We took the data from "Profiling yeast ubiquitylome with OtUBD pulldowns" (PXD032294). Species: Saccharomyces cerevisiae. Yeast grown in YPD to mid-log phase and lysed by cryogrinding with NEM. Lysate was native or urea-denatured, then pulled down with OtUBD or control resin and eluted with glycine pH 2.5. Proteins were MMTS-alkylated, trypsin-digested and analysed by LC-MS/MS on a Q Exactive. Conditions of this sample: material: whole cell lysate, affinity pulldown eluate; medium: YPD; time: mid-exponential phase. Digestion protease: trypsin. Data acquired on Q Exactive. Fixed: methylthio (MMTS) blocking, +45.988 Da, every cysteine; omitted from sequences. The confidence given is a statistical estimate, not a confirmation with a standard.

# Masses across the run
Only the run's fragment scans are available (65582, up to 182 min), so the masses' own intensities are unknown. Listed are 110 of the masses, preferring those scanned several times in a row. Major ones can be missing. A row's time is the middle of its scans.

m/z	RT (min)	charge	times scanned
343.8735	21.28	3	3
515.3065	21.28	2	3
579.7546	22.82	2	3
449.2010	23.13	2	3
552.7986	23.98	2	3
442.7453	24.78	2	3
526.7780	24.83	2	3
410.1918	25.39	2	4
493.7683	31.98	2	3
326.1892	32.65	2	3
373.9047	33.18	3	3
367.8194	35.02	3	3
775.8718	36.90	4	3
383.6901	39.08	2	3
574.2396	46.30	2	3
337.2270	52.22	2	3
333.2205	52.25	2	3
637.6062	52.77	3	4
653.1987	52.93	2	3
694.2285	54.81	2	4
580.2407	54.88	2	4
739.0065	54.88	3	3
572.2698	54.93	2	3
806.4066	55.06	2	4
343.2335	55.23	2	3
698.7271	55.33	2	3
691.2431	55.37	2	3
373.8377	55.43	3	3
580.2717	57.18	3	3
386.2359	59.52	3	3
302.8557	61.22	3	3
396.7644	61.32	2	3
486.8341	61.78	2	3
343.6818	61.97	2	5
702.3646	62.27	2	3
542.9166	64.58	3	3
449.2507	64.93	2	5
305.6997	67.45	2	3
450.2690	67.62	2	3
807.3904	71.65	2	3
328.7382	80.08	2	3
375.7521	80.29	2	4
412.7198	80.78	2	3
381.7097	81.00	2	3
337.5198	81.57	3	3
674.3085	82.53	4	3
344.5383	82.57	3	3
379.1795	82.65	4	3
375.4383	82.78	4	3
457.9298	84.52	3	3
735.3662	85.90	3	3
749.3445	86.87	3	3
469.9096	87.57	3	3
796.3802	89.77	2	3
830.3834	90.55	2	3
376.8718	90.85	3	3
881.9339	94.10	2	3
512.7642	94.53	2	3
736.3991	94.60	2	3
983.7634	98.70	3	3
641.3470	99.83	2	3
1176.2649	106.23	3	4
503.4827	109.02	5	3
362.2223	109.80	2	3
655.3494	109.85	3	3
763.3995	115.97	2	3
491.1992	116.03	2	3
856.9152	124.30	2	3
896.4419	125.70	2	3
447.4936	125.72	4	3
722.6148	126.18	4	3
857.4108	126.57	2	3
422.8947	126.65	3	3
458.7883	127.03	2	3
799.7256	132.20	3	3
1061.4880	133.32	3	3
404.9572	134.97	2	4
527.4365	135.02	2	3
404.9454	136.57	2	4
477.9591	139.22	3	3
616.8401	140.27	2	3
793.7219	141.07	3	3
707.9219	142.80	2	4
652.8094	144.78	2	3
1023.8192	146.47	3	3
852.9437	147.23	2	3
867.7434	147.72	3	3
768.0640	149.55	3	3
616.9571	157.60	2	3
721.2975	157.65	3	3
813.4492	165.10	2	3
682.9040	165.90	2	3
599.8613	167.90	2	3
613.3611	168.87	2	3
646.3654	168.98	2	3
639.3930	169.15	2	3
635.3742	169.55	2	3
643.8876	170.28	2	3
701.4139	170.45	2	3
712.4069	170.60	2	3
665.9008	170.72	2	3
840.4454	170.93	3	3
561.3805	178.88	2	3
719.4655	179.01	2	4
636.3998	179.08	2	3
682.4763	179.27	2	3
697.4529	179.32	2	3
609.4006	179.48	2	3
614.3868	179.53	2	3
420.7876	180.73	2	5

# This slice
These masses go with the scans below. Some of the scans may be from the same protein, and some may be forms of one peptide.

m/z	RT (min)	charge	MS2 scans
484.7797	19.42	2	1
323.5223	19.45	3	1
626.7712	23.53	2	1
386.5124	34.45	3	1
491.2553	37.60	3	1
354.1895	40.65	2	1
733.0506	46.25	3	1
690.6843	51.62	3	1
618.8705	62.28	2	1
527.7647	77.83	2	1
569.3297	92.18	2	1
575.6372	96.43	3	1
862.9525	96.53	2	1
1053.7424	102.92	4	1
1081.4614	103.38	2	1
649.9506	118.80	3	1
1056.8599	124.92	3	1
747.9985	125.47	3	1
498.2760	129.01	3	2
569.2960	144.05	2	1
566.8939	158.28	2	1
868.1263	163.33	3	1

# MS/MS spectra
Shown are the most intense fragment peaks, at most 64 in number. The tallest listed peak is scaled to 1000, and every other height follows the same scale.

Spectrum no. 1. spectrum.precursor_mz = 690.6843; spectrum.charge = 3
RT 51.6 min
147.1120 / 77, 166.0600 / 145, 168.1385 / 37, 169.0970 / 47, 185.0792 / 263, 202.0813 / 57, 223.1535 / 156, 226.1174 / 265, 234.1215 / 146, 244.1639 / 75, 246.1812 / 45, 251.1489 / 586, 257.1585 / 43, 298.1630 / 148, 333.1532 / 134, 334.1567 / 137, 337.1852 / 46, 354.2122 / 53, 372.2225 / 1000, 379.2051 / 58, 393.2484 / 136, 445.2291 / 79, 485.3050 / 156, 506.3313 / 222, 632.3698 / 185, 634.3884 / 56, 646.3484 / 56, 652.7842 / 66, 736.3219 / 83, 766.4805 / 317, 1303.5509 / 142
Candidate peptides:
1. LHQESEHANEQPAIIPQK as its M+1 isotope - 0.90
Protein: Bud site selection protein 4 (BUD4, P47136)
Peak assignments:
147.1120 / 77 "y(1)", 166.0600 / 145 "unassigned", 168.1385 / 37 "unassigned", 169.0970 / 47 "internal-PA", 185.0792 / 263 "unassigned", 202.0813 / 57 "unassigned", 223.1535 / 156 "a(2)", 226.1174 / 265 "internal-QP", 234.1215 / 146 "unassigned", 244.1639 / 75 "unassigned", 246.1812 / 45 "unassigned", 251.1489 / 586 "b(2)", 257.1585 / 43 "y(2)-H2O", 298.1630 / 148 "unassigned", 333.1532 / 134 "unassigned", 334.1567 / 137 "unassigned", 337.1852 / 46 "unassigned", 354.2122 / 53 "y(3)-H2O", 372.2225 / 1000 "y(3)", 379.2051 / 58 "b(3)", 393.2484 / 136 "unassigned", 445.2291 / 79 "unassigned", 485.3050 / 156 "y(4)", 506.3313 / 222 "unassigned", 632.3698 / 185 "unassigned", 634.3884 / 56 "unassigned", 646.3484 / 56 "unassigned", 652.7842 / 66 "unassigned", 736.3219 / 83 "b(13)^2", 766.4805 / 317 "y(7)", 1303.5509 / 142 "b(11)"

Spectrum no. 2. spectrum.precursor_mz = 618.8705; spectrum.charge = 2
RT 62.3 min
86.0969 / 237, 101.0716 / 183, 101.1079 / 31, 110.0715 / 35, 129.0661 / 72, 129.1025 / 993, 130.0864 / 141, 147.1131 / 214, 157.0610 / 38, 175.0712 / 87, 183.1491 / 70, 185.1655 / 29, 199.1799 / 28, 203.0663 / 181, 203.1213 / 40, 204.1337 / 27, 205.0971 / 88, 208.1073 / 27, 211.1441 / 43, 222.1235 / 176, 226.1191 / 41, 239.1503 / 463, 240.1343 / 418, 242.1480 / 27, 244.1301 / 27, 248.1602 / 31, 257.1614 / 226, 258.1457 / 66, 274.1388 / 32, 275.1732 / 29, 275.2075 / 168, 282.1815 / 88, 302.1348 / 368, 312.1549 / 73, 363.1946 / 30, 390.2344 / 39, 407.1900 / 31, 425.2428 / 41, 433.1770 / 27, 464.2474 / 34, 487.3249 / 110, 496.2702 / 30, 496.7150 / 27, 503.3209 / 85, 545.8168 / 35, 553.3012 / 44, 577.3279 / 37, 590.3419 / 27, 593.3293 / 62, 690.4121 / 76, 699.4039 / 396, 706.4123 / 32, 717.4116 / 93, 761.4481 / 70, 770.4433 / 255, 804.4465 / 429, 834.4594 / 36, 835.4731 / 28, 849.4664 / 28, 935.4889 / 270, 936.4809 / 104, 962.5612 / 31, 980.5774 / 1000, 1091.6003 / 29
Candidate peptides:
1. KQPIAPDVLQK - 0.99
Protein: Bud site selection protein 4 (BUD4, P47136)
Peak assignments:
86.0969 / 237 "L/I immonium", 101.0716 / 183 "Q immonium", 101.1079 / 31 "a(1)", 110.0715 / 35 "unassigned", 129.0661 / 72 "unassigned", 129.1025 / 993 "y(1)-H2O", 130.0864 / 141 "y(1)-NH3", 147.1131 / 214 "y(1)", 157.0610 / 38 "unassigned", 175.0712 / 87 "unassigned", 183.1491 / 70 "internal-PI-CO", 185.1655 / 29 "unassigned", 199.1799 / 28 "unassigned", 203.0663 / 181 "unassigned", 203.1213 / 40 "unassigned", 204.1337 / 27 "unassigned", 205.0971 / 88 "unassigned", 208.1073 / 27 "unassigned", 211.1441 / 43 "internal-PI", 222.1235 / 176 "unassigned", 226.1191 / 41 "internal-QP", 239.1503 / 463 "b(2)-H2O", 240.1343 / 418 "b(2)-NH3", 242.1480 / 27 "internal-LQ", 244.1301 / 27 "unassigned", 248.1602 / 31 "unassigned", 257.1614 / 226 "b(2)", 258.1457 / 66 "y(2)-NH3", 274.1388 / 32 "unassigned", 275.1732 / 29 "y(2)", 275.2075 / 168 "unassigned", 282.1815 / 88 "internal-PIA", 302.1348 / 368 "unassigned", 312.1549 / 73 "internal-PDV", 363.1946 / 30 "unassigned", 390.2344 / 39 "unassigned", 407.1900 / 31 "unassigned", 425.2428 / 41 "b(8)^2", 433.1770 / 27 "unassigned", 464.2474 / 34 "unassigned", 487.3249 / 110 "y(4)", 496.2702 / 30 "unassigned", 496.7150 / 27 "unassigned", 503.3209 / 85 "unassigned", 545.8168 / 35 "b(10)^2", 553.3012 / 44 "internal-PDVLQ", 577.3279 / 37 "unassigned", 590.3419 / 27 "unassigned", 593.3293 / 62 "internal-PIAPDV", 690.4121 / 76 "unassigned", 699.4039 / 396 "y(6)", 706.4123 / 32 "unassigned", 717.4116 / 93 "unassigned", 761.4481 / 70 "unassigned", 770.4433 / 255 "y(7)", 804.4465 / 429 "unassigned", 834.4594 / 36 "unassigned", 835.4731 / 28 "unassigned", 849.4664 / 28 "unassigned", 935.4889 / 270 "unassigned", 936.4809 / 104 "unassigned", 962.5612 / 31 "b(9)", 980.5774 / 1000 "y(9)", 1091.6003 / 29 "y(10)-NH3"

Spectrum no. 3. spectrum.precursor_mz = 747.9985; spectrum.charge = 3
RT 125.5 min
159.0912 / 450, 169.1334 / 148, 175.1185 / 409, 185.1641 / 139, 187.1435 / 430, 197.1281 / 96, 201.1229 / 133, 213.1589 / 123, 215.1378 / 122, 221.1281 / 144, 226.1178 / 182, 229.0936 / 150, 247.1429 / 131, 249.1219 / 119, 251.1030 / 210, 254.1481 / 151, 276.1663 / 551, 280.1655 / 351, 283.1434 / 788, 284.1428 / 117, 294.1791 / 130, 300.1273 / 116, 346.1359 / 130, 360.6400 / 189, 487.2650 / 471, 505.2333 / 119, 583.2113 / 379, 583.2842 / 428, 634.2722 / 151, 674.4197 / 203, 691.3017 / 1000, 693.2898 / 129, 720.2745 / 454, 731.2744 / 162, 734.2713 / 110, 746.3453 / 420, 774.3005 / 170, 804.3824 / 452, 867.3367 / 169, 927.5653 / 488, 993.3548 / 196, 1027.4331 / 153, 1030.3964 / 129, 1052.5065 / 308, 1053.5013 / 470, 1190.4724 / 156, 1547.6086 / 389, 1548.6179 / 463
Candidate peptides:
1. VLDEGCSNEPVTFLGENDTR as its M+1 isotope - 0.99
Protein: Bud site selection protein 4 (BUD4, P47136)
Peak assignments:
159.0912 / 450 "unassigned", 169.1334 / 148 "unassigned", 175.1185 / 409 "y(1)", 185.1641 / 139 "a(2)", 187.1435 / 430 "unassigned", 197.1281 / 96 "unassigned", 201.1229 / 133 "unassigned", 213.1589 / 123 "b(2)", 215.1378 / 122 "unassigned", 221.1281 / 144 "unassigned", 226.1178 / 182 "unassigned", 229.0936 / 150 "unassigned", 247.1429 / 131 "unassigned", 249.1219 / 119 "unassigned", 251.1030 / 210 "unassigned", 254.1481 / 151 "unassigned", 276.1663 / 551 "y(2)", 280.1655 / 351 "unassigned", 283.1434 / 788 "unassigned", 284.1428 / 117 "unassigned", 294.1791 / 130 "unassigned", 300.1273 / 116 "unassigned", 346.1359 / 130 "unassigned", 360.6400 / 189 "unassigned", 487.2650 / 471 "unassigned", 505.2333 / 119 "y(4)", 583.2113 / 379 "unassigned", 583.2842 / 428 "unassigned", 634.2722 / 151 "y(5)", 674.4197 / 203 "unassigned", 691.3017 / 1000 "y(6)", 693.2898 / 129 "unassigned", 720.2745 / 454 "unassigned", 731.2744 / 162 "unassigned", 734.2713 / 110 "unassigned", 746.3453 / 420 "y(13)^2", 774.3005 / 170 "unassigned", 804.3824 / 452 "y(7)", 867.3367 / 169 "unassigned", 927.5653 / 488 "unassigned", 993.3548 / 196 "b(9)", 1027.4331 / 153 "unassigned", 1030.3964 / 129 "unassigned", 1052.5065 / 308 "y(9)", 1053.5013 / 470 "y(9) M+1", 1190.4724 / 156 "unassigned", 1547.6086 / 389 "unassigned", 1548.6179 / 463 "unassigned"

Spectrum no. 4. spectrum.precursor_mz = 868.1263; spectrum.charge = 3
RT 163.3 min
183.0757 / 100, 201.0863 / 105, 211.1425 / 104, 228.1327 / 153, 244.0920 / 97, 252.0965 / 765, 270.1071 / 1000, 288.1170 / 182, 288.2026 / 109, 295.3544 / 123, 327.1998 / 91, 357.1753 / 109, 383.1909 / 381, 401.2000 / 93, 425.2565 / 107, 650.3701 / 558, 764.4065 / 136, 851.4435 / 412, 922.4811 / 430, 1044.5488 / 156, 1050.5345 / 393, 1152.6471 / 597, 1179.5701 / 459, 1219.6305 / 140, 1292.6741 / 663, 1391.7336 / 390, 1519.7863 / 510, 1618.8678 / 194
Candidate peptides:
1. (ac)-ASSLNELNLVQVLEQASNPQHIR - 0.99
Protein: Importin beta-like protein KAP120 (KAP120, Q02932)
Peak assignments:
183.0757 / 100 "b(2)-H2O", 201.0863 / 105 "b(2)", 211.1425 / 104 "unassigned", 228.1327 / 153 "internal-LN", 244.0920 / 97 "internal-NE", 252.0965 / 765 "unassigned", 270.1071 / 1000 "b(3)-H2O", 288.1170 / 182 "b(3)", 288.2026 / 109 "y(2)", 295.3544 / 123 "unassigned", 327.1998 / 91 "internal-NLV", 357.1753 / 109 "internal-LNE", 383.1909 / 381 "b(4)-H2O", 401.2000 / 93 "b(4)", 425.2565 / 107 "y(3)", 650.3701 / 558 "y(5)", 764.4065 / 136 "y(6)", 851.4435 / 412 "y(7)", 922.4811 / 430 "y(8)", 1044.5488 / 156 "y(18)^2", 1050.5345 / 393 "y(9)", 1152.6471 / 597 "unassigned", 1179.5701 / 459 "y(10)", 1219.6305 / 140 "unassigned", 1292.6741 / 663 "y(11)", 1391.7336 / 390 "y(12)", 1519.7863 / 510 "y(13)", 1618.8678 / 194 "y(14)"

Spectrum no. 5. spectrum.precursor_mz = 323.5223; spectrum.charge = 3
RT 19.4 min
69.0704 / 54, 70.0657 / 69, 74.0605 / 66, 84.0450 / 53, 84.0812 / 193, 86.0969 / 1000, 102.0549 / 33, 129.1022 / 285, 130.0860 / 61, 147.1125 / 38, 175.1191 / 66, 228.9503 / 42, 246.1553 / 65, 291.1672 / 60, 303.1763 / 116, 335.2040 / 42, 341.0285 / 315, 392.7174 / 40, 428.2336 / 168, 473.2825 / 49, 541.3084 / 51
Candidate peptides:
1. IADKIHGSK - 0.99
Protein: Bud site selection protein 4 (BUD4, P47136)
Peak assignments:
69.0704 / 54 "unassigned", 70.0657 / 69 "unassigned", 74.0605 / 66 "y(1)^2", 84.0450 / 53 "unassigned", 84.0812 / 193 "K-NH3 immonium", 86.0969 / 1000 "L/I immonium", 102.0549 / 33 "unassigned", 129.1022 / 285 "y(1)-H2O", 130.0860 / 61 "y(1)-NH3", 147.1125 / 38 "y(1)", 175.1191 / 66 "unassigned", 228.9503 / 42 "unassigned", 246.1553 / 65 "unassigned", 291.1672 / 60 "y(3)", 303.1763 / 116 "unassigned", 335.2040 / 42 "y(6)^2", 341.0285 / 315 "unassigned", 392.7174 / 40 "y(7)^2", 428.2336 / 168 "y(4)", 473.2825 / 49 "unassigned", 541.3084 / 51 "y(5)"

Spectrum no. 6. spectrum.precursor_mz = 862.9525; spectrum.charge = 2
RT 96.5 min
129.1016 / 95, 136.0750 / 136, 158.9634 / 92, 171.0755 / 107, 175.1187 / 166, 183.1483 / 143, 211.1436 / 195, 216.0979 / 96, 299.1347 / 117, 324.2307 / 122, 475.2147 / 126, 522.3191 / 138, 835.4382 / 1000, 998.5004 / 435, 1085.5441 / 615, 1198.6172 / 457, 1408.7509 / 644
Candidate peptides:
1. STQPLLSYPESPIHR - 0.99
Protein: Bud site selection protein 4 (BUD4, P47136)
Peak assignments:
129.1016 / 95 "unassigned", 136.0750 / 136 "Y immonium", 158.9634 / 92 "unassigned", 171.0755 / 107 "b(2)-H2O", 175.1187 / 166 "y(1)", 183.1483 / 143 "internal-PL-CO", 211.1436 / 195 "internal-PL", 216.0979 / 96 "unassigned", 299.1347 / 117 "b(3)-H2O", 324.2307 / 122 "unassigned", 475.2147 / 126 "unassigned", 522.3191 / 138 "y(4)", 835.4382 / 1000 "y(7)", 998.5004 / 435 "y(8)", 1085.5441 / 615 "y(9)", 1198.6172 / 457 "y(10)", 1408.7509 / 644 "y(12)"

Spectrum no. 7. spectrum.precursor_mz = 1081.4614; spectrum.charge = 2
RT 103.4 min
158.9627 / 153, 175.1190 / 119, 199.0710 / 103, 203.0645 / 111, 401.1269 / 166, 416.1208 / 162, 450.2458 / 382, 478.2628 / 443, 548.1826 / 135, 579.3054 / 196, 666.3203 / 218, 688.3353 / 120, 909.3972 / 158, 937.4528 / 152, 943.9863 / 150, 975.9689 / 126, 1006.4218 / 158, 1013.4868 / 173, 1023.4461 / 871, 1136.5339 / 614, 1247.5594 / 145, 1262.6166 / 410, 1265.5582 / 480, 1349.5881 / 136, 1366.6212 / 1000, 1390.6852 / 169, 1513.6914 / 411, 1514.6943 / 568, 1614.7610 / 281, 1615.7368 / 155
Candidate peptides:
1. DSSEETFTELNNESEFQR - 0.99
Protein: Bud site selection protein 4 (BUD4, P47136)
Peak assignments:
158.9627 / 153 "unassigned", 175.1190 / 119 "y(1)", 199.0710 / 103 "unassigned", 203.0645 / 111 "b(2)", 401.1269 / 166 "b(4)-H2O", 416.1208 / 162 "unassigned", 450.2458 / 382 "y(3)", 478.2628 / 443 "unassigned", 548.1826 / 135 "b(5)", 579.3054 / 196 "unassigned", 666.3203 / 218 "y(5)", 688.3353 / 120 "unassigned", 909.3972 / 158 "y(7)", 937.4528 / 152 "unassigned", 943.9863 / 150 "unassigned", 975.9689 / 126 "unassigned", 1006.4218 / 158 "y(8)-NH3", 1013.4868 / 173 "unassigned", 1023.4461 / 871 "y(8)", 1136.5339 / 614 "y(9)", 1247.5594 / 145 "y(10)-H2O", 1262.6166 / 410 "unassigned", 1265.5582 / 480 "unassigned", 1349.5881 / 136 "y(11)-NH3", 1366.6212 / 1000 "y(11)", 1390.6852 / 169 "unassigned", 1513.6914 / 411 "y(12)", 1514.6943 / 568 "y(12) M+1", 1614.7610 / 281 "unassigned", 1615.7368 / 155 "unassigned"

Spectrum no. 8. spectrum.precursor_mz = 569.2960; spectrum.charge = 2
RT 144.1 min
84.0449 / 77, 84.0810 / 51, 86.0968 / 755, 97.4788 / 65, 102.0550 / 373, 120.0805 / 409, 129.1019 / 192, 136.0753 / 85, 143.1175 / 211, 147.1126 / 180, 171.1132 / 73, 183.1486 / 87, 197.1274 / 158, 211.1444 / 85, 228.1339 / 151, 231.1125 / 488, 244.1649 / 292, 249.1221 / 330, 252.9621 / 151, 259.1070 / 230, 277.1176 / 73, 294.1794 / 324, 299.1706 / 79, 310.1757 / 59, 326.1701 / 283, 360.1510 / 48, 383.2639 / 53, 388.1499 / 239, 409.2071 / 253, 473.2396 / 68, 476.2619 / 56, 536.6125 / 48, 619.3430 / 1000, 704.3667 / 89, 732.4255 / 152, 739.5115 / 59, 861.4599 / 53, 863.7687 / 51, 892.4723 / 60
Candidate peptides:
1. EFELPIDFK - 0.99
Protein: Bud site selection protein 4 (BUD4, P47136)
Peak assignments:
84.0449 / 77 "E-H2O immonium", 84.0810 / 51 "K-NH3 immonium", 86.0968 / 755 "L/I immonium", 97.4788 / 65 "unassigned", 102.0550 / 373 "a(1)", 120.0805 / 409 "F immonium", 129.1019 / 192 "y(1)-H2O", 136.0753 / 85 "unassigned", 143.1175 / 211 "unassigned", 147.1126 / 180 "y(1)", 171.1132 / 73 "unassigned", 183.1486 / 87 "internal-LP-CO", 197.1274 / 158 "unassigned", 211.1444 / 85 "internal-LP", 228.1339 / 151 "unassigned", 231.1125 / 488 "unassigned", 244.1649 / 292 "unassigned", 249.1221 / 330 "a(2)", 252.9621 / 151 "unassigned", 259.1070 / 230 "b(2)-H2O", 277.1176 / 73 "b(2)", 294.1794 / 324 "y(2)", 299.1706 / 79 "unassigned", 310.1757 / 59 "y(5)^2", 326.1701 / 283 "internal-PID", 360.1510 / 48 "unassigned", 383.2639 / 53 "unassigned", 388.1499 / 239 "b(3)-H2O", 409.2071 / 253 "y(3)", 473.2396 / 68 "internal-PIDF", 476.2619 / 56 "unassigned", 536.6125 / 48 "unassigned", 619.3430 / 1000 "y(5)", 704.3667 / 89 "unassigned", 732.4255 / 152 "y(6)", 739.5115 / 59 "unassigned", 861.4599 / 53 "y(7)", 863.7687 / 51 "unassigned", 892.4723 / 60 "unassigned"

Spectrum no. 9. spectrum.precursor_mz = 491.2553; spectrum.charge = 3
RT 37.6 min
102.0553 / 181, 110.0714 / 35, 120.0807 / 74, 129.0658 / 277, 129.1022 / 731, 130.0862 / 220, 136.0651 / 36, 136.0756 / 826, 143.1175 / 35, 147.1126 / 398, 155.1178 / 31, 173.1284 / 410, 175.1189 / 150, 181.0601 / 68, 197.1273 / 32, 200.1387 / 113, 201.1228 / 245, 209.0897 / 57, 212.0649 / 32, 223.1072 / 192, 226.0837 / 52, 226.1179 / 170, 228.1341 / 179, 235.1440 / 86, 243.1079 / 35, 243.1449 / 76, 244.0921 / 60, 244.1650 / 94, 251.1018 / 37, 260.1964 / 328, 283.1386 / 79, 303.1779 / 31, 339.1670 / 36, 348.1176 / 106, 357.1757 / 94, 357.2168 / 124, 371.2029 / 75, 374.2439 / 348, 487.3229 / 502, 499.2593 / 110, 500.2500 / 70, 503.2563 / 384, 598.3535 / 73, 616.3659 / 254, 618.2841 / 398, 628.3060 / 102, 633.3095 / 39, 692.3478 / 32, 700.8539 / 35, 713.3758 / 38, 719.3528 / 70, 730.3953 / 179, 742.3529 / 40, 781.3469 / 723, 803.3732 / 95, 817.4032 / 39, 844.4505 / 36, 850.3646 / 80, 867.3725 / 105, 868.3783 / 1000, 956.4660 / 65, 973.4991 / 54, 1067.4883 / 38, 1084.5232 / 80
Candidate peptides:
1. AGNKQENNEINIK - 0.99
Protein: Bud site selection protein 4 (BUD4, P47136)
Peak assignments:
102.0553 / 181 "E immonium", 110.0714 / 35 "unassigned", 120.0807 / 74 "unassigned", 129.0658 / 277 "b(2)", 129.1022 / 731 "y(1)-H2O", 130.0862 / 220 "y(1)-NH3", 136.0651 / 36 "unassigned", 136.0756 / 826 "unassigned", 143.1175 / 35 "unassigned", 147.1126 / 398 "y(1)", 155.1178 / 31 "unassigned", 173.1284 / 410 "unassigned", 175.1189 / 150 "unassigned", 181.0601 / 68 "unassigned", 197.1273 / 32 "unassigned", 200.1387 / 113 "unassigned", 201.1228 / 245 "unassigned", 209.0897 / 57 "unassigned", 212.0649 / 32 "unassigned", 223.1072 / 192 "unassigned", 226.0837 / 52 "b(3)-NH3", 226.1179 / 170 "unassigned", 228.1341 / 179 "unassigned", 235.1440 / 86 "unassigned", 243.1079 / 35 "b(3)", 243.1449 / 76 "unassigned", 244.0921 / 60 "unassigned", 244.1650 / 94 "y(4)^2", 251.1018 / 37 "unassigned", 260.1964 / 328 "y(2)", 283.1386 / 79 "unassigned", 303.1779 / 31 "unassigned", 339.1670 / 36 "internal-NEI-H2O", 348.1176 / 106 "unassigned", 357.1757 / 94 "internal-NEI", 357.2168 / 124 "y(3)-NH3", 371.2029 / 75 "b(4)", 374.2439 / 348 "unassigned", 487.3229 / 502 "y(4)", 499.2593 / 110 "b(5)", 500.2500 / 70 "unassigned", 503.2563 / 384 "unassigned", 598.3535 / 73 "y(5)-H2O", 616.3659 / 254 "y(5)", 618.2841 / 398 "unassigned", 628.3060 / 102 "b(6)", 633.3095 / 39 "unassigned", 692.3478 / 32 "y(12)-NH3^2", 700.8539 / 35 "y(12)^2", 713.3758 / 38 "y(6)-NH3", 719.3528 / 70 "unassigned", 730.3953 / 179 "unassigned", 742.3529 / 40 "b(7)", 781.3469 / 723 "unassigned", 803.3732 / 95 "unassigned", 817.4032 / 39 "unassigned", 844.4505 / 36 "y(7)", 850.3646 / 80 "unassigned", 867.3725 / 105 "unassigned", 868.3783 / 1000 "unassigned", 956.4660 / 65 "y(8)-NH3", 973.4991 / 54 "y(8)", 1067.4883 / 38 "unassigned", 1084.5232 / 80 "y(9)-NH3"
Looks chimeric with: ISYDEAQR/2 at m/z 491.24, with y(1) 175.1189, b(2) 201.1228, y(2) 303.1779, y(4) 503.2563, y(5) 618.2841, y(6) 781.3469, y(7) 868.3783

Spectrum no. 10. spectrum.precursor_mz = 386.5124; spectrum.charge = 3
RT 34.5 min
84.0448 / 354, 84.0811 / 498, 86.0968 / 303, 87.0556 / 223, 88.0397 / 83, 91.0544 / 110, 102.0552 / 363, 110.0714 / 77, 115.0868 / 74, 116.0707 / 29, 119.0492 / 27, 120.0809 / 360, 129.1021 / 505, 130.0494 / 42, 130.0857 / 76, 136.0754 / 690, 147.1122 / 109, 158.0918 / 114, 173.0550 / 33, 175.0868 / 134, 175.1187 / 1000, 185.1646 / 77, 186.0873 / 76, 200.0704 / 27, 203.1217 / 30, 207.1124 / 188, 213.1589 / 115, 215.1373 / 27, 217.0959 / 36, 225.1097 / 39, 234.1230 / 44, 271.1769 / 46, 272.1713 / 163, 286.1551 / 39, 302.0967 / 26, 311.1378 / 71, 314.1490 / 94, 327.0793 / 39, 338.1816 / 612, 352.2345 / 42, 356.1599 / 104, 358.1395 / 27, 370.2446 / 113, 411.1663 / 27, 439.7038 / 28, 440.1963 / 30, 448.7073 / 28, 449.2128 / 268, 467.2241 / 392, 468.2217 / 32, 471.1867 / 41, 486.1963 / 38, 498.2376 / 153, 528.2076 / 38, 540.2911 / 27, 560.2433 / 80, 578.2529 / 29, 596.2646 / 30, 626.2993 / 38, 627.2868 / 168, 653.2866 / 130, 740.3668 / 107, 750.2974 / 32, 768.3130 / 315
Candidate peptides:
1. NFKDGEEYR - 0.99
Protein: Bud site selection protein 4 (BUD4, P47136)
Peak assignments:
84.0448 / 354 "E-H2O immonium", 84.0811 / 498 "K-NH3 immonium", 86.0968 / 303 "unassigned", 87.0556 / 223 "a(1)", 88.0397 / 83 "D immonium", 91.0544 / 110 "unassigned", 102.0552 / 363 "E immonium", 110.0714 / 77 "unassigned", 115.0868 / 74 "unassigned", 116.0707 / 29 "unassigned", 119.0492 / 27 "unassigned", 120.0809 / 360 "F immonium", 129.1021 / 505 "unassigned", 130.0494 / 42 "unassigned", 130.0857 / 76 "unassigned", 136.0754 / 690 "Y immonium", 147.1122 / 109 "unassigned", 158.0918 / 114 "y(1)-NH3", 173.0550 / 33 "internal-DG", 175.0868 / 134 "unassigned", 175.1187 / 1000 "y(1)", 185.1646 / 77 "unassigned", 186.0873 / 76 "unassigned", 200.0704 / 27 "unassigned", 203.1217 / 30 "unassigned", 207.1124 / 188 "unassigned", 213.1589 / 115 "unassigned", 215.1373 / 27 "unassigned", 217.0959 / 36 "unassigned", 225.1097 / 39 "y(3)-H2O^2", 234.1230 / 44 "a(2)", 271.1769 / 46 "unassigned", 272.1713 / 163 "unassigned", 286.1551 / 39 "unassigned", 302.0967 / 26 "internal-DGE", 311.1378 / 71 "unassigned", 314.1490 / 94 "unassigned", 327.0793 / 39 "unassigned", 338.1816 / 612 "y(2)", 352.2345 / 42 "unassigned", 356.1599 / 104 "unassigned", 358.1395 / 27 "unassigned", 370.2446 / 113 "unassigned", 411.1663 / 27 "unassigned", 439.7038 / 28 "y(7)-H2O^2", 440.1963 / 30 "y(7)-NH3^2", 448.7073 / 28 "y(7)^2", 449.2128 / 268 "y(3)-H2O", 467.2241 / 392 "y(3)", 468.2217 / 32 "unassigned", 471.1867 / 41 "unassigned", 486.1963 / 38 "unassigned", 498.2376 / 153 "unassigned", 528.2076 / 38 "unassigned", 540.2911 / 27 "unassigned", 560.2433 / 80 "unassigned", 578.2529 / 29 "y(4)-H2O", 596.2646 / 30 "y(4)", 626.2993 / 38 "unassigned", 627.2868 / 168 "unassigned", 653.2866 / 130 "y(5)", 740.3668 / 107 "unassigned", 750.2974 / 32 "y(6)-H2O", 768.3130 / 315 "y(6)"

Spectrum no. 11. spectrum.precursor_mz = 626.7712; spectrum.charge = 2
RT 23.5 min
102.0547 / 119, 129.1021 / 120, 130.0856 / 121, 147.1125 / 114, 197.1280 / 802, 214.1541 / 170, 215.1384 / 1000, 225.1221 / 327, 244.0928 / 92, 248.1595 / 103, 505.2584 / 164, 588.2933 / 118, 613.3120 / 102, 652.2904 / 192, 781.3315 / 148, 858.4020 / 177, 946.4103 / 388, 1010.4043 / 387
Candidate peptides:
1. EIDNEM(ox)EQTK - 0.99
Protein: Bud site selection protein 4 (BUD4, P47136)
Peak assignments:
102.0547 / 119 "a(1)", 129.1021 / 120 "y(1)-H2O", 130.0856 / 121 "y(1)-NH3", 147.1125 / 114 "y(1)", 197.1280 / 802 "unassigned", 214.1541 / 170 "unassigned", 215.1384 / 1000 "a(2)", 225.1221 / 327 "b(2)-H2O", 244.0928 / 92 "internal-NE", 248.1595 / 103 "y(2)", 505.2584 / 164 "y(4)", 588.2933 / 118 "y(5)-CH4SO", 613.3120 / 102 "unassigned", 652.2904 / 192 "y(5)", 781.3315 / 148 "y(6)", 858.4020 / 177 "unassigned", 946.4103 / 388 "y(8)-CH4SO", 1010.4043 / 387 "y(8)"

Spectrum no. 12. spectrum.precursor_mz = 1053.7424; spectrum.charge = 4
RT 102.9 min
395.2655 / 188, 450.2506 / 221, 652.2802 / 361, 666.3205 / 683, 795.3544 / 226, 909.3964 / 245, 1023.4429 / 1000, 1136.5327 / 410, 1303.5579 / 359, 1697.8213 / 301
Against scan 7, this peptide measures about 2050.03 Da heavier. Recurring here: scan 7's y(3), y(5), y(7), y(8) and y(9).
Candidate peptides:
1. LHQESEHANEQPAIIPQKDSSEETFTELNNESEFQR - 0.60
2. none of these - 0.40
Protein: Bud site selection protein 4 (BUD4, P47136), if the peptide is right
Peak assignments:
395.2655 / 188 "internal-PAII", 450.2506 / 221 "y(3)", 652.2802 / 361 "b(11)^2", 666.3205 / 683 "y(5)", 795.3544 / 226 "y(6)", 909.3964 / 245 "y(7)", 1023.4429 / 1000 "y(8)", 1136.5327 / 410 "y(9)", 1303.5579 / 359 "b(11)", 1697.8213 / 301 "b(15)"

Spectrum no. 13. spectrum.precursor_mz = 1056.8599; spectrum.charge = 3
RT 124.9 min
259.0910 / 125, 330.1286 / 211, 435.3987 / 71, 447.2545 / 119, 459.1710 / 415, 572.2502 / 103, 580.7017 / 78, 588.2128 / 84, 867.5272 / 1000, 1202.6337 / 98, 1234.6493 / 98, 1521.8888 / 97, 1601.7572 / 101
Candidate peptides:
1. AEEEIEPM(ox)TQQETDGLKQDIPPLLAQTK - 0.90
Protein: Bud site selection protein 4 (BUD4, P47136)
Peak assignments:
259.0910 / 125 "internal-EE", 330.1286 / 211 "b(3)", 435.3987 / 71 "unassigned", 447.2545 / 119 "y(4)", 459.1710 / 415 "b(4)", 572.2502 / 103 "b(5)", 580.7017 / 78 "unassigned", 588.2128 / 84 "unassigned", 867.5272 / 1000 "y(8)", 1202.6337 / 98 "unassigned", 1234.6493 / 98 "unassigned", 1521.8888 / 97 "y(14)", 1601.7572 / 101 "unassigned"

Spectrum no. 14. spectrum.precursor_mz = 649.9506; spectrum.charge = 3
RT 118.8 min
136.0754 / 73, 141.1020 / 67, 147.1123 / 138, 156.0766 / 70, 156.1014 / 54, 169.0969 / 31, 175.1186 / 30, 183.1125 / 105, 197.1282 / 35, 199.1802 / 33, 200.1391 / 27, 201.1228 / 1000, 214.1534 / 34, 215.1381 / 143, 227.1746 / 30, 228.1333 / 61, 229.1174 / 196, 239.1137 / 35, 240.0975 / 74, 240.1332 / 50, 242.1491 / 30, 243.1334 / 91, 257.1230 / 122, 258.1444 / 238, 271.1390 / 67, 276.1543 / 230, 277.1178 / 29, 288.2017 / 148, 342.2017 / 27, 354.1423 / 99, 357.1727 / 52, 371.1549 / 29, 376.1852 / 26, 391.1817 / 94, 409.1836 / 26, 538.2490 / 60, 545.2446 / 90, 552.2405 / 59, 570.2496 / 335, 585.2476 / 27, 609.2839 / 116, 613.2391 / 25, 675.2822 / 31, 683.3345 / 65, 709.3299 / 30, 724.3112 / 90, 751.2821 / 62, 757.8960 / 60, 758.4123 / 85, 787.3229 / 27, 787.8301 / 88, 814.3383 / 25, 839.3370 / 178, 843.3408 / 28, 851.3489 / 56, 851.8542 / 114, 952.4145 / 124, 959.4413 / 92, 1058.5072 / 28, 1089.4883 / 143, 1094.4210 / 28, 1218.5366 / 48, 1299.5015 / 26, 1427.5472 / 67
Candidate peptides:
1. DLQQNMEHIDDAFDEK - 0.99
Protein: Bud site selection protein 4 (BUD4, P47136)
Peak assignments:
136.0754 / 73 "unassigned", 141.1020 / 67 "unassigned", 147.1123 / 138 "y(1)", 156.0766 / 70 "unassigned", 156.1014 / 54 "unassigned", 169.0969 / 31 "unassigned", 175.1186 / 30 "unassigned", 183.1125 / 105 "unassigned", 197.1282 / 35 "unassigned", 199.1802 / 33 "unassigned", 200.1391 / 27 "unassigned", 201.1228 / 1000 "a(2)", 214.1534 / 34 "internal-LQ-CO", 215.1381 / 143 "unassigned", 227.1746 / 30 "unassigned", 228.1333 / 61 "unassigned", 229.1174 / 196 "b(2)", 239.1137 / 35 "unassigned", 240.0975 / 74 "unassigned", 240.1332 / 50 "unassigned", 242.1491 / 30 "internal-LQ", 243.1334 / 91 "unassigned", 257.1230 / 122 "internal-QQ", 258.1444 / 238 "y(2)-H2O", 271.1390 / 67 "unassigned", 276.1543 / 230 "y(2)", 277.1178 / 29 "unassigned", 288.2017 / 148 "unassigned", 342.2017 / 27 "unassigned", 354.1423 / 99 "y(6)-NH3^2", 357.1727 / 52 "b(3)", 371.1549 / 29 "unassigned", 376.1852 / 26 "unassigned", 391.1817 / 94 "y(3)", 409.1836 / 26 "unassigned", 538.2490 / 60 "y(4)", 545.2446 / 90 "y(9)^2", 552.2405 / 59 "unassigned", 570.2496 / 335 "unassigned", 585.2476 / 27 "unassigned", 609.2839 / 116 "y(5)", 613.2391 / 25 "unassigned", 675.2822 / 31 "y(11)^2", 683.3345 / 65 "unassigned", 709.3299 / 30 "unassigned", 724.3112 / 90 "y(6)", 751.2821 / 62 "unassigned", 757.8960 / 60 "unassigned", 758.4123 / 85 "unassigned", 787.3229 / 27 "y(13)-H2O^2", 787.8301 / 88 "y(13)-NH3^2", 814.3383 / 25 "unassigned", 839.3370 / 178 "y(7)", 843.3408 / 28 "unassigned", 851.3489 / 56 "y(14)-H2O^2", 851.8542 / 114 "y(14)-NH3^2", 952.4145 / 124 "y(8)", 959.4413 / 92 "unassigned", 1058.5072 / 28 "unassigned", 1089.4883 / 143 "y(9)", 1094.4210 / 28 "unassigned", 1218.5366 / 48 "y(10)", 1299.5015 / 26 "unassigned", 1427.5472 / 67 "unassigned"

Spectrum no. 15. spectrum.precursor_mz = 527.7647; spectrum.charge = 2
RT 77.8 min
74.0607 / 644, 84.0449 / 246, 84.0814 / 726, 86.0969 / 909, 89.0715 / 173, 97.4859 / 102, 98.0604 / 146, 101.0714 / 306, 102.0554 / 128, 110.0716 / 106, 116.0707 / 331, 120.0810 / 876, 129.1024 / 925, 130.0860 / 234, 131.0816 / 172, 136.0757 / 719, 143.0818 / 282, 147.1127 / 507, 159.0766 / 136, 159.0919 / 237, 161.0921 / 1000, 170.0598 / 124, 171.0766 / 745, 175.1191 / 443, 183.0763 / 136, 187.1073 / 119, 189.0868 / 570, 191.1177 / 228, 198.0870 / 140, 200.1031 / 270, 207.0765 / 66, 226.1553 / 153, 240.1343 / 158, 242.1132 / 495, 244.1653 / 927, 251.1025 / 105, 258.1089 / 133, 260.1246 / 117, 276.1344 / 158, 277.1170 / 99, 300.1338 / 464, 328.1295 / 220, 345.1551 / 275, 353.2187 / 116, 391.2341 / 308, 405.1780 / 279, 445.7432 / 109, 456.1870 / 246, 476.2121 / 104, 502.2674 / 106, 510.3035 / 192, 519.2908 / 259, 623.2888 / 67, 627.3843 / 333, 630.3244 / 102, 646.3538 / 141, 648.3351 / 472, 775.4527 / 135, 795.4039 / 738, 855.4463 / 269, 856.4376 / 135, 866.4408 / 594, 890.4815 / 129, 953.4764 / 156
Candidate peptides:
1. TSAFEQFPK - 0.99
Protein: Bud site selection protein 4 (BUD4, P47136)
Peak assignments:
74.0607 / 644 "a(1)", 84.0449 / 246 "E-H2O immonium", 84.0814 / 726 "K-NH3 immonium", 86.0969 / 909 "unassigned", 89.0715 / 173 "unassigned", 97.4859 / 102 "unassigned", 98.0604 / 146 "unassigned", 101.0714 / 306 "Q immonium", 102.0554 / 128 "E immonium", 110.0716 / 106 "unassigned", 116.0707 / 331 "unassigned", 120.0810 / 876 "F immonium", 129.1024 / 925 "y(1)-H2O", 130.0860 / 234 "y(1)-NH3", 131.0816 / 172 "internal-SA-CO", 136.0757 / 719 "unassigned", 143.0818 / 282 "unassigned", 147.1127 / 507 "y(1)", 159.0766 / 136 "internal-SA", 159.0919 / 237 "unassigned", 161.0921 / 1000 "a(2)", 170.0598 / 124 "unassigned", 171.0766 / 745 "b(2)-H2O", 175.1191 / 443 "unassigned", 183.0763 / 136 "unassigned", 187.1073 / 119 "unassigned", 189.0868 / 570 "b(2)", 191.1177 / 228 "unassigned", 198.0870 / 140 "unassigned", 200.1031 / 270 "unassigned", 207.0765 / 66 "unassigned", 226.1553 / 153 "y(2)-H2O", 240.1343 / 158 "unassigned", 242.1132 / 495 "b(3)-H2O", 244.1653 / 927 "y(2)", 251.1025 / 105 "unassigned", 258.1089 / 133 "internal-EQ", 260.1246 / 117 "b(3)", 276.1344 / 158 "internal-QF", 277.1170 / 99 "internal-FE", 300.1338 / 464 "unassigned", 328.1295 / 220 "unassigned", 345.1551 / 275 "unassigned", 353.2187 / 116 "unassigned", 391.2341 / 308 "y(3)", 405.1780 / 279 "internal-FEQ", 445.7432 / 109 "unassigned", 456.1870 / 246 "unassigned", 476.2121 / 104 "internal-AFEQ", 502.2674 / 106 "y(4)-NH3", 510.3035 / 192 "unassigned", 519.2908 / 259 "y(4)", 623.2888 / 67 "unassigned", 627.3843 / 333 "unassigned", 630.3244 / 102 "y(5)-H2O", 646.3538 / 141 "unassigned", 648.3351 / 472 "y(5)", 775.4527 / 135 "unassigned", 795.4039 / 738 "y(6)", 855.4463 / 269 "unassigned", 856.4376 / 135 "unassigned", 866.4408 / 594 "y(7)", 890.4815 / 129 "unassigned", 953.4764 / 156 "y(8)"

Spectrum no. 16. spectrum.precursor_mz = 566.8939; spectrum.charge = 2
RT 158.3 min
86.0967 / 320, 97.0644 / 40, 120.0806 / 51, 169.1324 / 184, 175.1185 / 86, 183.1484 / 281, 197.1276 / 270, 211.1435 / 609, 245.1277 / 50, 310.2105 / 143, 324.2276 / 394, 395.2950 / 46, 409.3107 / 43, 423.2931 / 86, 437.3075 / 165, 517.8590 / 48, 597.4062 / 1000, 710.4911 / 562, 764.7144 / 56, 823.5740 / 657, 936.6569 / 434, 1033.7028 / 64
Candidate peptides:
1. VPLILPLIVR - 0.99
Protein: Importin beta-like protein KAP120 (KAP120, Q02932)
Peak assignments:
86.0967 / 320 "L/I immonium", 97.0644 / 40 "unassigned", 120.0806 / 51 "unassigned", 169.1324 / 184 "a(2)", 175.1185 / 86 "y(1)", 183.1484 / 281 "internal-PL-CO", 197.1276 / 270 "b(2)", 211.1435 / 609 "internal-PL", 245.1277 / 50 "unassigned", 310.2105 / 143 "b(3)", 324.2276 / 394 "internal-PLI", 395.2950 / 46 "unassigned", 409.3107 / 43 "unassigned", 423.2931 / 86 "b(4)", 437.3075 / 165 "internal-PLIL", 517.8590 / 48 "unassigned", 597.4062 / 1000 "y(5)", 710.4911 / 562 "y(6)", 764.7144 / 56 "unassigned", 823.5740 / 657 "y(7)", 936.6569 / 434 "y(8)", 1033.7028 / 64 "y(9)"

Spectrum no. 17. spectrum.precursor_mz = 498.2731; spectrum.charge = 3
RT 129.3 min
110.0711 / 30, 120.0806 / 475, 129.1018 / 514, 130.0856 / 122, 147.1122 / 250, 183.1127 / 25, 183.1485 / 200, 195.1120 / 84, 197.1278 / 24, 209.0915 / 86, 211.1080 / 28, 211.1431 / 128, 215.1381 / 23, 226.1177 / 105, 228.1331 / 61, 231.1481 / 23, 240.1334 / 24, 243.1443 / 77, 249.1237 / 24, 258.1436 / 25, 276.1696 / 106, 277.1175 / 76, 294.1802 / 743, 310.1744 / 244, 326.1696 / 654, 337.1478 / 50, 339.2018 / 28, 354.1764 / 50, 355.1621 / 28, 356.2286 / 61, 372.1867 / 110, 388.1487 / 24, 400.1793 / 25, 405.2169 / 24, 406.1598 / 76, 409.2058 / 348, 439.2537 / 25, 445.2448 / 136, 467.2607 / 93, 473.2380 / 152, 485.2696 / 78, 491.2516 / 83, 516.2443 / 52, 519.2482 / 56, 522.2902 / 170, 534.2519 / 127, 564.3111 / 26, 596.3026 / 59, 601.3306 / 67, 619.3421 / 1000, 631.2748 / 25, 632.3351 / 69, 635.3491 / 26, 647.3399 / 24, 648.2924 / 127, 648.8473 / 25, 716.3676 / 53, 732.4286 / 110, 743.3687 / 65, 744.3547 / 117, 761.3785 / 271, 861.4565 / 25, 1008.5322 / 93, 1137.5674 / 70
Relative to scan 8, this peptide measures about 355.22 Da heavier. Recurring here: scan 8's y(1), y(2), y(3), y(5), y(5)^2 and y(6). Shifted by that mass: that scan's b(2) to 632.3351 (b(5) here).
Candidate peptides:
1. INKEFELPIDFK - 0.99
Protein: Bud site selection protein 4 (BUD4, P47136)
Peak assignments:
110.0711 / 30 "unassigned", 120.0806 / 475 "F immonium", 129.1018 / 514 "y(1)-H2O", 130.0856 / 122 "y(1)-NH3", 147.1122 / 250 "y(1)", 183.1127 / 25 "unassigned", 183.1485 / 200 "internal-LP-CO", 195.1120 / 84 "unassigned", 197.1278 / 24 "unassigned", 209.0915 / 86 "unassigned", 211.1080 / 28 "b(2)-NH3", 211.1431 / 128 "internal-LP", 215.1381 / 23 "unassigned", 226.1177 / 105 "unassigned", 228.1331 / 61 "b(2)", 231.1481 / 23 "unassigned", 240.1334 / 24 "internal-KE-H2O", 243.1443 / 77 "internal-NK", 249.1237 / 24 "internal-EF-CO", 258.1436 / 25 "internal-KE", 276.1696 / 106 "y(2)-H2O", 277.1175 / 76 "internal-EF", 294.1802 / 743 "y(2)", 310.1744 / 244 "y(5)^2", 326.1696 / 654 "internal-PID", 337.1478 / 50 "unassigned", 339.2018 / 28 "b(3)-NH3", 354.1764 / 50 "unassigned", 355.1621 / 28 "unassigned", 356.2286 / 61 "b(3)", 372.1867 / 110 "b(6)-H2O^2", 388.1487 / 24 "internal-EFE-H2O", 400.1793 / 25 "unassigned", 405.2169 / 24 "unassigned", 406.1598 / 76 "internal-EFE", 409.2058 / 348 "y(3)", 439.2537 / 25 "internal-LPID", 445.2448 / 136 "unassigned", 467.2607 / 93 "b(4)-H2O", 473.2380 / 152 "internal-PIDF", 485.2696 / 78 "b(4)", 491.2516 / 83 "unassigned", 516.2443 / 52 "unassigned", 519.2482 / 56 "unassigned", 522.2902 / 170 "y(4)", 534.2519 / 127 "internal-KEFE", 564.3111 / 26 "unassigned", 596.3026 / 59 "unassigned", 601.3306 / 67 "y(5)-H2O", 619.3421 / 1000 "y(5)", 631.2748 / 25 "unassigned", 632.3351 / 69 "b(5)", 635.3491 / 26 "unassigned", 647.3399 / 24 "unassigned", 648.2924 / 127 "unassigned", 648.8473 / 25 "unassigned", 716.3676 / 53 "unassigned", 732.4286 / 110 "y(6)", 743.3687 / 65 "b(6)-H2O", 744.3547 / 117 "b(6)-NH3", 761.3785 / 271 "b(6)", 861.4565 / 25 "unassigned", 1008.5322 / 93 "y(8)", 1137.5674 / 70 "y(9)"

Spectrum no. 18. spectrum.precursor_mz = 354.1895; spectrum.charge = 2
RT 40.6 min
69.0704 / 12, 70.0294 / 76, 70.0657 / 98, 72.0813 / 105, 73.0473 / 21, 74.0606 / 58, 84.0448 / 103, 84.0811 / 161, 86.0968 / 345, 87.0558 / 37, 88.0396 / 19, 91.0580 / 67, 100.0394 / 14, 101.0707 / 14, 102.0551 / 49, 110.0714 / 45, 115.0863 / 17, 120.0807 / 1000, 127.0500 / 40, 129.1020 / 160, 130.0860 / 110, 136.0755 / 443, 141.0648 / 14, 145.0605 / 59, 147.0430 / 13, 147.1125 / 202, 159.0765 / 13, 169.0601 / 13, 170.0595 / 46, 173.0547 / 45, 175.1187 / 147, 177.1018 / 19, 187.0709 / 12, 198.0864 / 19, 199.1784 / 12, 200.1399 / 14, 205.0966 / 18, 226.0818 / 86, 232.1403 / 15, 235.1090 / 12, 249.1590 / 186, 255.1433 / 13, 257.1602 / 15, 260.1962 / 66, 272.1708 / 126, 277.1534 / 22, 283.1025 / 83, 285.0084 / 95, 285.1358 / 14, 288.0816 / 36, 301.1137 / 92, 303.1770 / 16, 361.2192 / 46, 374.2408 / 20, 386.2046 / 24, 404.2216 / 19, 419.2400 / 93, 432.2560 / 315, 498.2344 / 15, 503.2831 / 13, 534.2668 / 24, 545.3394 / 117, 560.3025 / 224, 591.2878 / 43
Candidate peptides: no reliable match

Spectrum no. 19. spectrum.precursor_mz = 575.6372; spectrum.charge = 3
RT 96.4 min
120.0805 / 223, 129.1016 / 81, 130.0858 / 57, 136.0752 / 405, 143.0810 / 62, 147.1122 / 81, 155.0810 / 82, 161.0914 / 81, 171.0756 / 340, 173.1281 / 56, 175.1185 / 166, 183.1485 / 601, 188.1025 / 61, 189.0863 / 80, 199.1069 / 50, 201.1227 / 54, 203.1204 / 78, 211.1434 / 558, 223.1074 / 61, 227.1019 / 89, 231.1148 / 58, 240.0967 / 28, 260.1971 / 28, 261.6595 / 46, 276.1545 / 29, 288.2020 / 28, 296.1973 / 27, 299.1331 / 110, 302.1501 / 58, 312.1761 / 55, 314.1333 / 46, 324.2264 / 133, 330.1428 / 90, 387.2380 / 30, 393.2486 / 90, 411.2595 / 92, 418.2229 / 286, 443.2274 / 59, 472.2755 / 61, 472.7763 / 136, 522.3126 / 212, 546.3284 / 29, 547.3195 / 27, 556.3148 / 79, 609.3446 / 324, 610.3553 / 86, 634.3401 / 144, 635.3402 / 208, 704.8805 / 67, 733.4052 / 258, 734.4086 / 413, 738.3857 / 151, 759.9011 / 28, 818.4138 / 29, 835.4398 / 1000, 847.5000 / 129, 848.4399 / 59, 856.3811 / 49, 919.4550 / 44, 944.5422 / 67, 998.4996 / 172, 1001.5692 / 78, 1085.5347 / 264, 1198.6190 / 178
Same neutral mass as scan 6, in a different charge state and at about the same time. Recurring here: scan 6's y(1), y(4), y(7), y(8), y(9) and y(10).
Candidate peptides:
1. STQPLLSYPESPIHR - 0.99
Protein: Bud site selection protein 4 (BUD4, P47136)
Peak assignments:
120.0805 / 223 "unassigned", 129.1016 / 81 "unassigned", 130.0858 / 57 "unassigned", 136.0752 / 405 "Y immonium", 143.0810 / 62 "unassigned", 147.1122 / 81 "unassigned", 155.0810 / 82 "unassigned", 161.0914 / 81 "a(2)", 171.0756 / 340 "b(2)-H2O", 173.1281 / 56 "internal-LS-CO", 175.1185 / 166 "y(1)", 183.1485 / 601 "internal-PL-CO", 188.1025 / 61 "unassigned", 189.0863 / 80 "b(2)", 199.1069 / 50 "internal-PE-CO", 201.1227 / 54 "internal-LS", 203.1204 / 78 "unassigned", 211.1434 / 558 "internal-PL", 223.1074 / 61 "unassigned", 227.1019 / 89 "internal-PE", 231.1148 / 58 "unassigned", 240.0967 / 28 "unassigned", 260.1971 / 28 "unassigned", 261.6595 / 46 "y(4)^2", 276.1545 / 29 "unassigned", 288.2020 / 28 "unassigned", 296.1973 / 27 "unassigned", 299.1331 / 110 "b(3)-H2O", 302.1501 / 58 "unassigned", 312.1761 / 55 "y(2)", 314.1333 / 46 "internal-PES", 324.2264 / 133 "internal-PLL", 330.1428 / 90 "unassigned", 387.2380 / 30 "unassigned", 393.2486 / 90 "unassigned", 411.2595 / 92 "internal-PLLS", 418.2229 / 286 "y(7)^2", 443.2274 / 59 "unassigned", 472.2755 / 61 "unassigned", 472.7763 / 136 "unassigned", 522.3126 / 212 "y(4)", 546.3284 / 29 "unassigned", 547.3195 / 27 "unassigned", 556.3148 / 79 "unassigned", 609.3446 / 324 "y(5)", 610.3553 / 86 "unassigned", 634.3401 / 144 "unassigned", 635.3402 / 208 "unassigned", 704.8805 / 67 "y(12)^2", 733.4052 / 258 "unassigned", 734.4086 / 413 "unassigned", 738.3857 / 151 "y(6)", 759.9011 / 28 "y(13)-H2O^2", 818.4138 / 29 "y(7)-NH3", 835.4398 / 1000 "y(7)", 847.5000 / 129 "unassigned", 848.4399 / 59 "unassigned", 856.3811 / 49 "unassigned", 919.4550 / 44 "unassigned", 944.5422 / 67 "unassigned", 998.4996 / 172 "y(8)", 1001.5692 / 78 "unassigned", 1085.5347 / 264 "y(9)", 1198.6190 / 178 "y(10)"

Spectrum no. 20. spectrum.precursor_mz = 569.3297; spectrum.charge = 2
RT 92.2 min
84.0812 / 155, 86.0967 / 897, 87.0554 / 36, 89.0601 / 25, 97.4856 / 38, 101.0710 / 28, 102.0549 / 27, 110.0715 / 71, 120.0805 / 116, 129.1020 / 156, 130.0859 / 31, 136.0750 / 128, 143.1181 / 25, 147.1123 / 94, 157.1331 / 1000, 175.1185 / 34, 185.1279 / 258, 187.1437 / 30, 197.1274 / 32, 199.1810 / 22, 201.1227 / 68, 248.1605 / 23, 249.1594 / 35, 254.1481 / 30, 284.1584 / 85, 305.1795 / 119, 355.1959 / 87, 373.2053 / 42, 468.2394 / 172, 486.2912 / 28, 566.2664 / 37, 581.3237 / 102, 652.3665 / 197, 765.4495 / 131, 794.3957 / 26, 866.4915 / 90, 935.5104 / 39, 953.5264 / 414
Candidate peptides:
1. AISTLALYGTK - 0.99
Protein: Bud site selection protein 4 (BUD4, P47136)
Peak assignments:
84.0812 / 155 "K-NH3 immonium", 86.0967 / 897 "L/I immonium", 87.0554 / 36 "unassigned", 89.0601 / 25 "unassigned", 97.4856 / 38 "unassigned", 101.0710 / 28 "unassigned", 102.0549 / 27 "unassigned", 110.0715 / 71 "unassigned", 120.0805 / 116 "unassigned", 129.1020 / 156 "y(1)-H2O", 130.0859 / 31 "y(1)-NH3", 136.0750 / 128 "Y immonium", 143.1181 / 25 "unassigned", 147.1123 / 94 "y(1)", 157.1331 / 1000 "a(2)", 175.1185 / 34 "unassigned", 185.1279 / 258 "b(2)", 187.1437 / 30 "unassigned", 197.1274 / 32 "unassigned", 199.1810 / 22 "unassigned", 201.1227 / 68 "internal-IS", 248.1605 / 23 "y(2)", 249.1594 / 35 "unassigned", 254.1481 / 30 "b(3)-H2O", 284.1584 / 85 "unassigned", 305.1795 / 119 "y(3)", 355.1959 / 87 "b(4)-H2O", 373.2053 / 42 "b(4)", 468.2394 / 172 "y(4)", 486.2912 / 28 "b(5)", 566.2664 / 37 "unassigned", 581.3237 / 102 "y(5)", 652.3665 / 197 "y(6)", 765.4495 / 131 "y(7)", 794.3957 / 26 "unassigned", 866.4915 / 90 "y(8)", 935.5104 / 39 "y(9)-H2O", 953.5264 / 414 "y(9)"

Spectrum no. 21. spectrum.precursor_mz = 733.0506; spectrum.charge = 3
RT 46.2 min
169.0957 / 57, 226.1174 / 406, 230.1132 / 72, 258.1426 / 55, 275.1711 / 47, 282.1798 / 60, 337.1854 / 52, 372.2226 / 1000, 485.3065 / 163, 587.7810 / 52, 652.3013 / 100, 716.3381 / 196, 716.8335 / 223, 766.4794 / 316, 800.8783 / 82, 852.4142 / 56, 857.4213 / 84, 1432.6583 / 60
Candidate peptides:
1. KLHQESEHANEQPAIIPQK - 0.90
Protein: Bud site selection protein 4 (BUD4, P47136)
Peak assignments:
169.0957 / 57 "internal-PA", 226.1174 / 406 "internal-QP", 230.1132 / 72 "unassigned", 258.1426 / 55 "y(2)-NH3", 275.1711 / 47 "y(2)", 282.1798 / 60 "internal-PAI", 337.1854 / 52 "unassigned", 372.2226 / 1000 "y(3)", 485.3065 / 163 "y(4)", 587.7810 / 52 "b(10)^2", 652.3013 / 100 "b(11)^2", 716.3381 / 196 "b(12)^2", 716.8335 / 223 "b(12)^2 M+1", 766.4794 / 316 "y(7)", 800.8783 / 82 "unassigned", 852.4142 / 56 "b(7)", 857.4213 / 84 "unassigned", 1432.6583 / 60 "unassigned"

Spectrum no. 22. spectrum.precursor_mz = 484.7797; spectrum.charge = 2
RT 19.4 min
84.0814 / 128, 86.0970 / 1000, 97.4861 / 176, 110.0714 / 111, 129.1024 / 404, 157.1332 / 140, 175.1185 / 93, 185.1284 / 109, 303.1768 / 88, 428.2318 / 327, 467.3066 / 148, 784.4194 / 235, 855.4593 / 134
Candidate peptides:
1. IADKIHGSK - 0.90
Protein: Bud site selection protein 4 (BUD4, P47136)
Peak assignments:
84.0814 / 128 "K-NH3 immonium", 86.0970 / 1000 "L/I immonium", 97.4861 / 176 "unassigned", 110.0714 / 111 "H immonium", 129.1024 / 404 "y(1)-H2O", 157.1332 / 140 "a(2)", 175.1185 / 93 "unassigned", 185.1284 / 109 "b(2)", 303.1768 / 88 "unassigned", 428.2318 / 327 "y(4)", 467.3066 / 148 "unassigned", 784.4194 / 235 "y(7)", 855.4593 / 134 "y(8)"

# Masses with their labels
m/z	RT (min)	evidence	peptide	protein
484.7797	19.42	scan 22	IADKIHGSK	BUD4
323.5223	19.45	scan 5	IADKIHGSK	BUD4
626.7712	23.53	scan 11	EIDNEM(ox)EQTK	BUD4
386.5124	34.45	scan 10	NFKDGEEYR	BUD4
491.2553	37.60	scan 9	AGNKQENNEINIK	BUD4
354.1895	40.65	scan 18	not assigned	-
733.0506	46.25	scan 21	KLHQESEHANEQPAIIPQK	BUD4
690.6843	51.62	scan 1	LHQESEHANEQPAIIPQK as its M+1 isotope	BUD4
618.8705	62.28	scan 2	KQPIAPDVLQK	BUD4
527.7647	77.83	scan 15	TSAFEQFPK	BUD4
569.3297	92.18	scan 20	AISTLALYGTK	BUD4
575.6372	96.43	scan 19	STQPLLSYPESPIHR	BUD4
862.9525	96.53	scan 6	STQPLLSYPESPIHR	BUD4
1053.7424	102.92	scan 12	LHQESEHANEQPAIIPQKDSSEETFTELNNESEFQR (uncertain)	BUD4, if the peptide is right
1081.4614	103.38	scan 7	DSSEETFTELNNESEFQR	BUD4
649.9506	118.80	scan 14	DLQQNMEHIDDAFDEK	BUD4
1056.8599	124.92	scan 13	AEEEIEPM(ox)TQQETDGLKQDIPPLLAQTK	BUD4
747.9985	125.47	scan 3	VLDEGCSNEPVTFLGENDTR as its M+1 isotope	BUD4
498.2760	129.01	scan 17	INKEFELPIDFK	BUD4
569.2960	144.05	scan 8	EFELPIDFK	BUD4
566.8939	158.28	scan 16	VPLILPLIVR	KAP120
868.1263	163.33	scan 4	(ac)-ASSLNELNLVQVLEQASNPQHIR	KAP120

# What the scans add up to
- Scans 1, 2, 3, 5, 6, 7, 8, 9, 10, 11, 13, 14, 15, 17, 19, 20, 21 and 22: 16 peptides of Bud site selection protein 4 (BUD4, P47136). These scans cover residues 14-23, 157-171, 330-345, 347-366, 442-487, 886-896, 1004-1044, 1079-1089, 1121-1132, 1243-1251 and 1277-1285 of its 1447 residues. Scan 12 may belong here too.
- Scans 4 and 16: 2 peptides of Importin beta-like protein KAP120 (KAP120, Q02932). These scans cover residues 2-24 and 181-190 of its 1032 residues.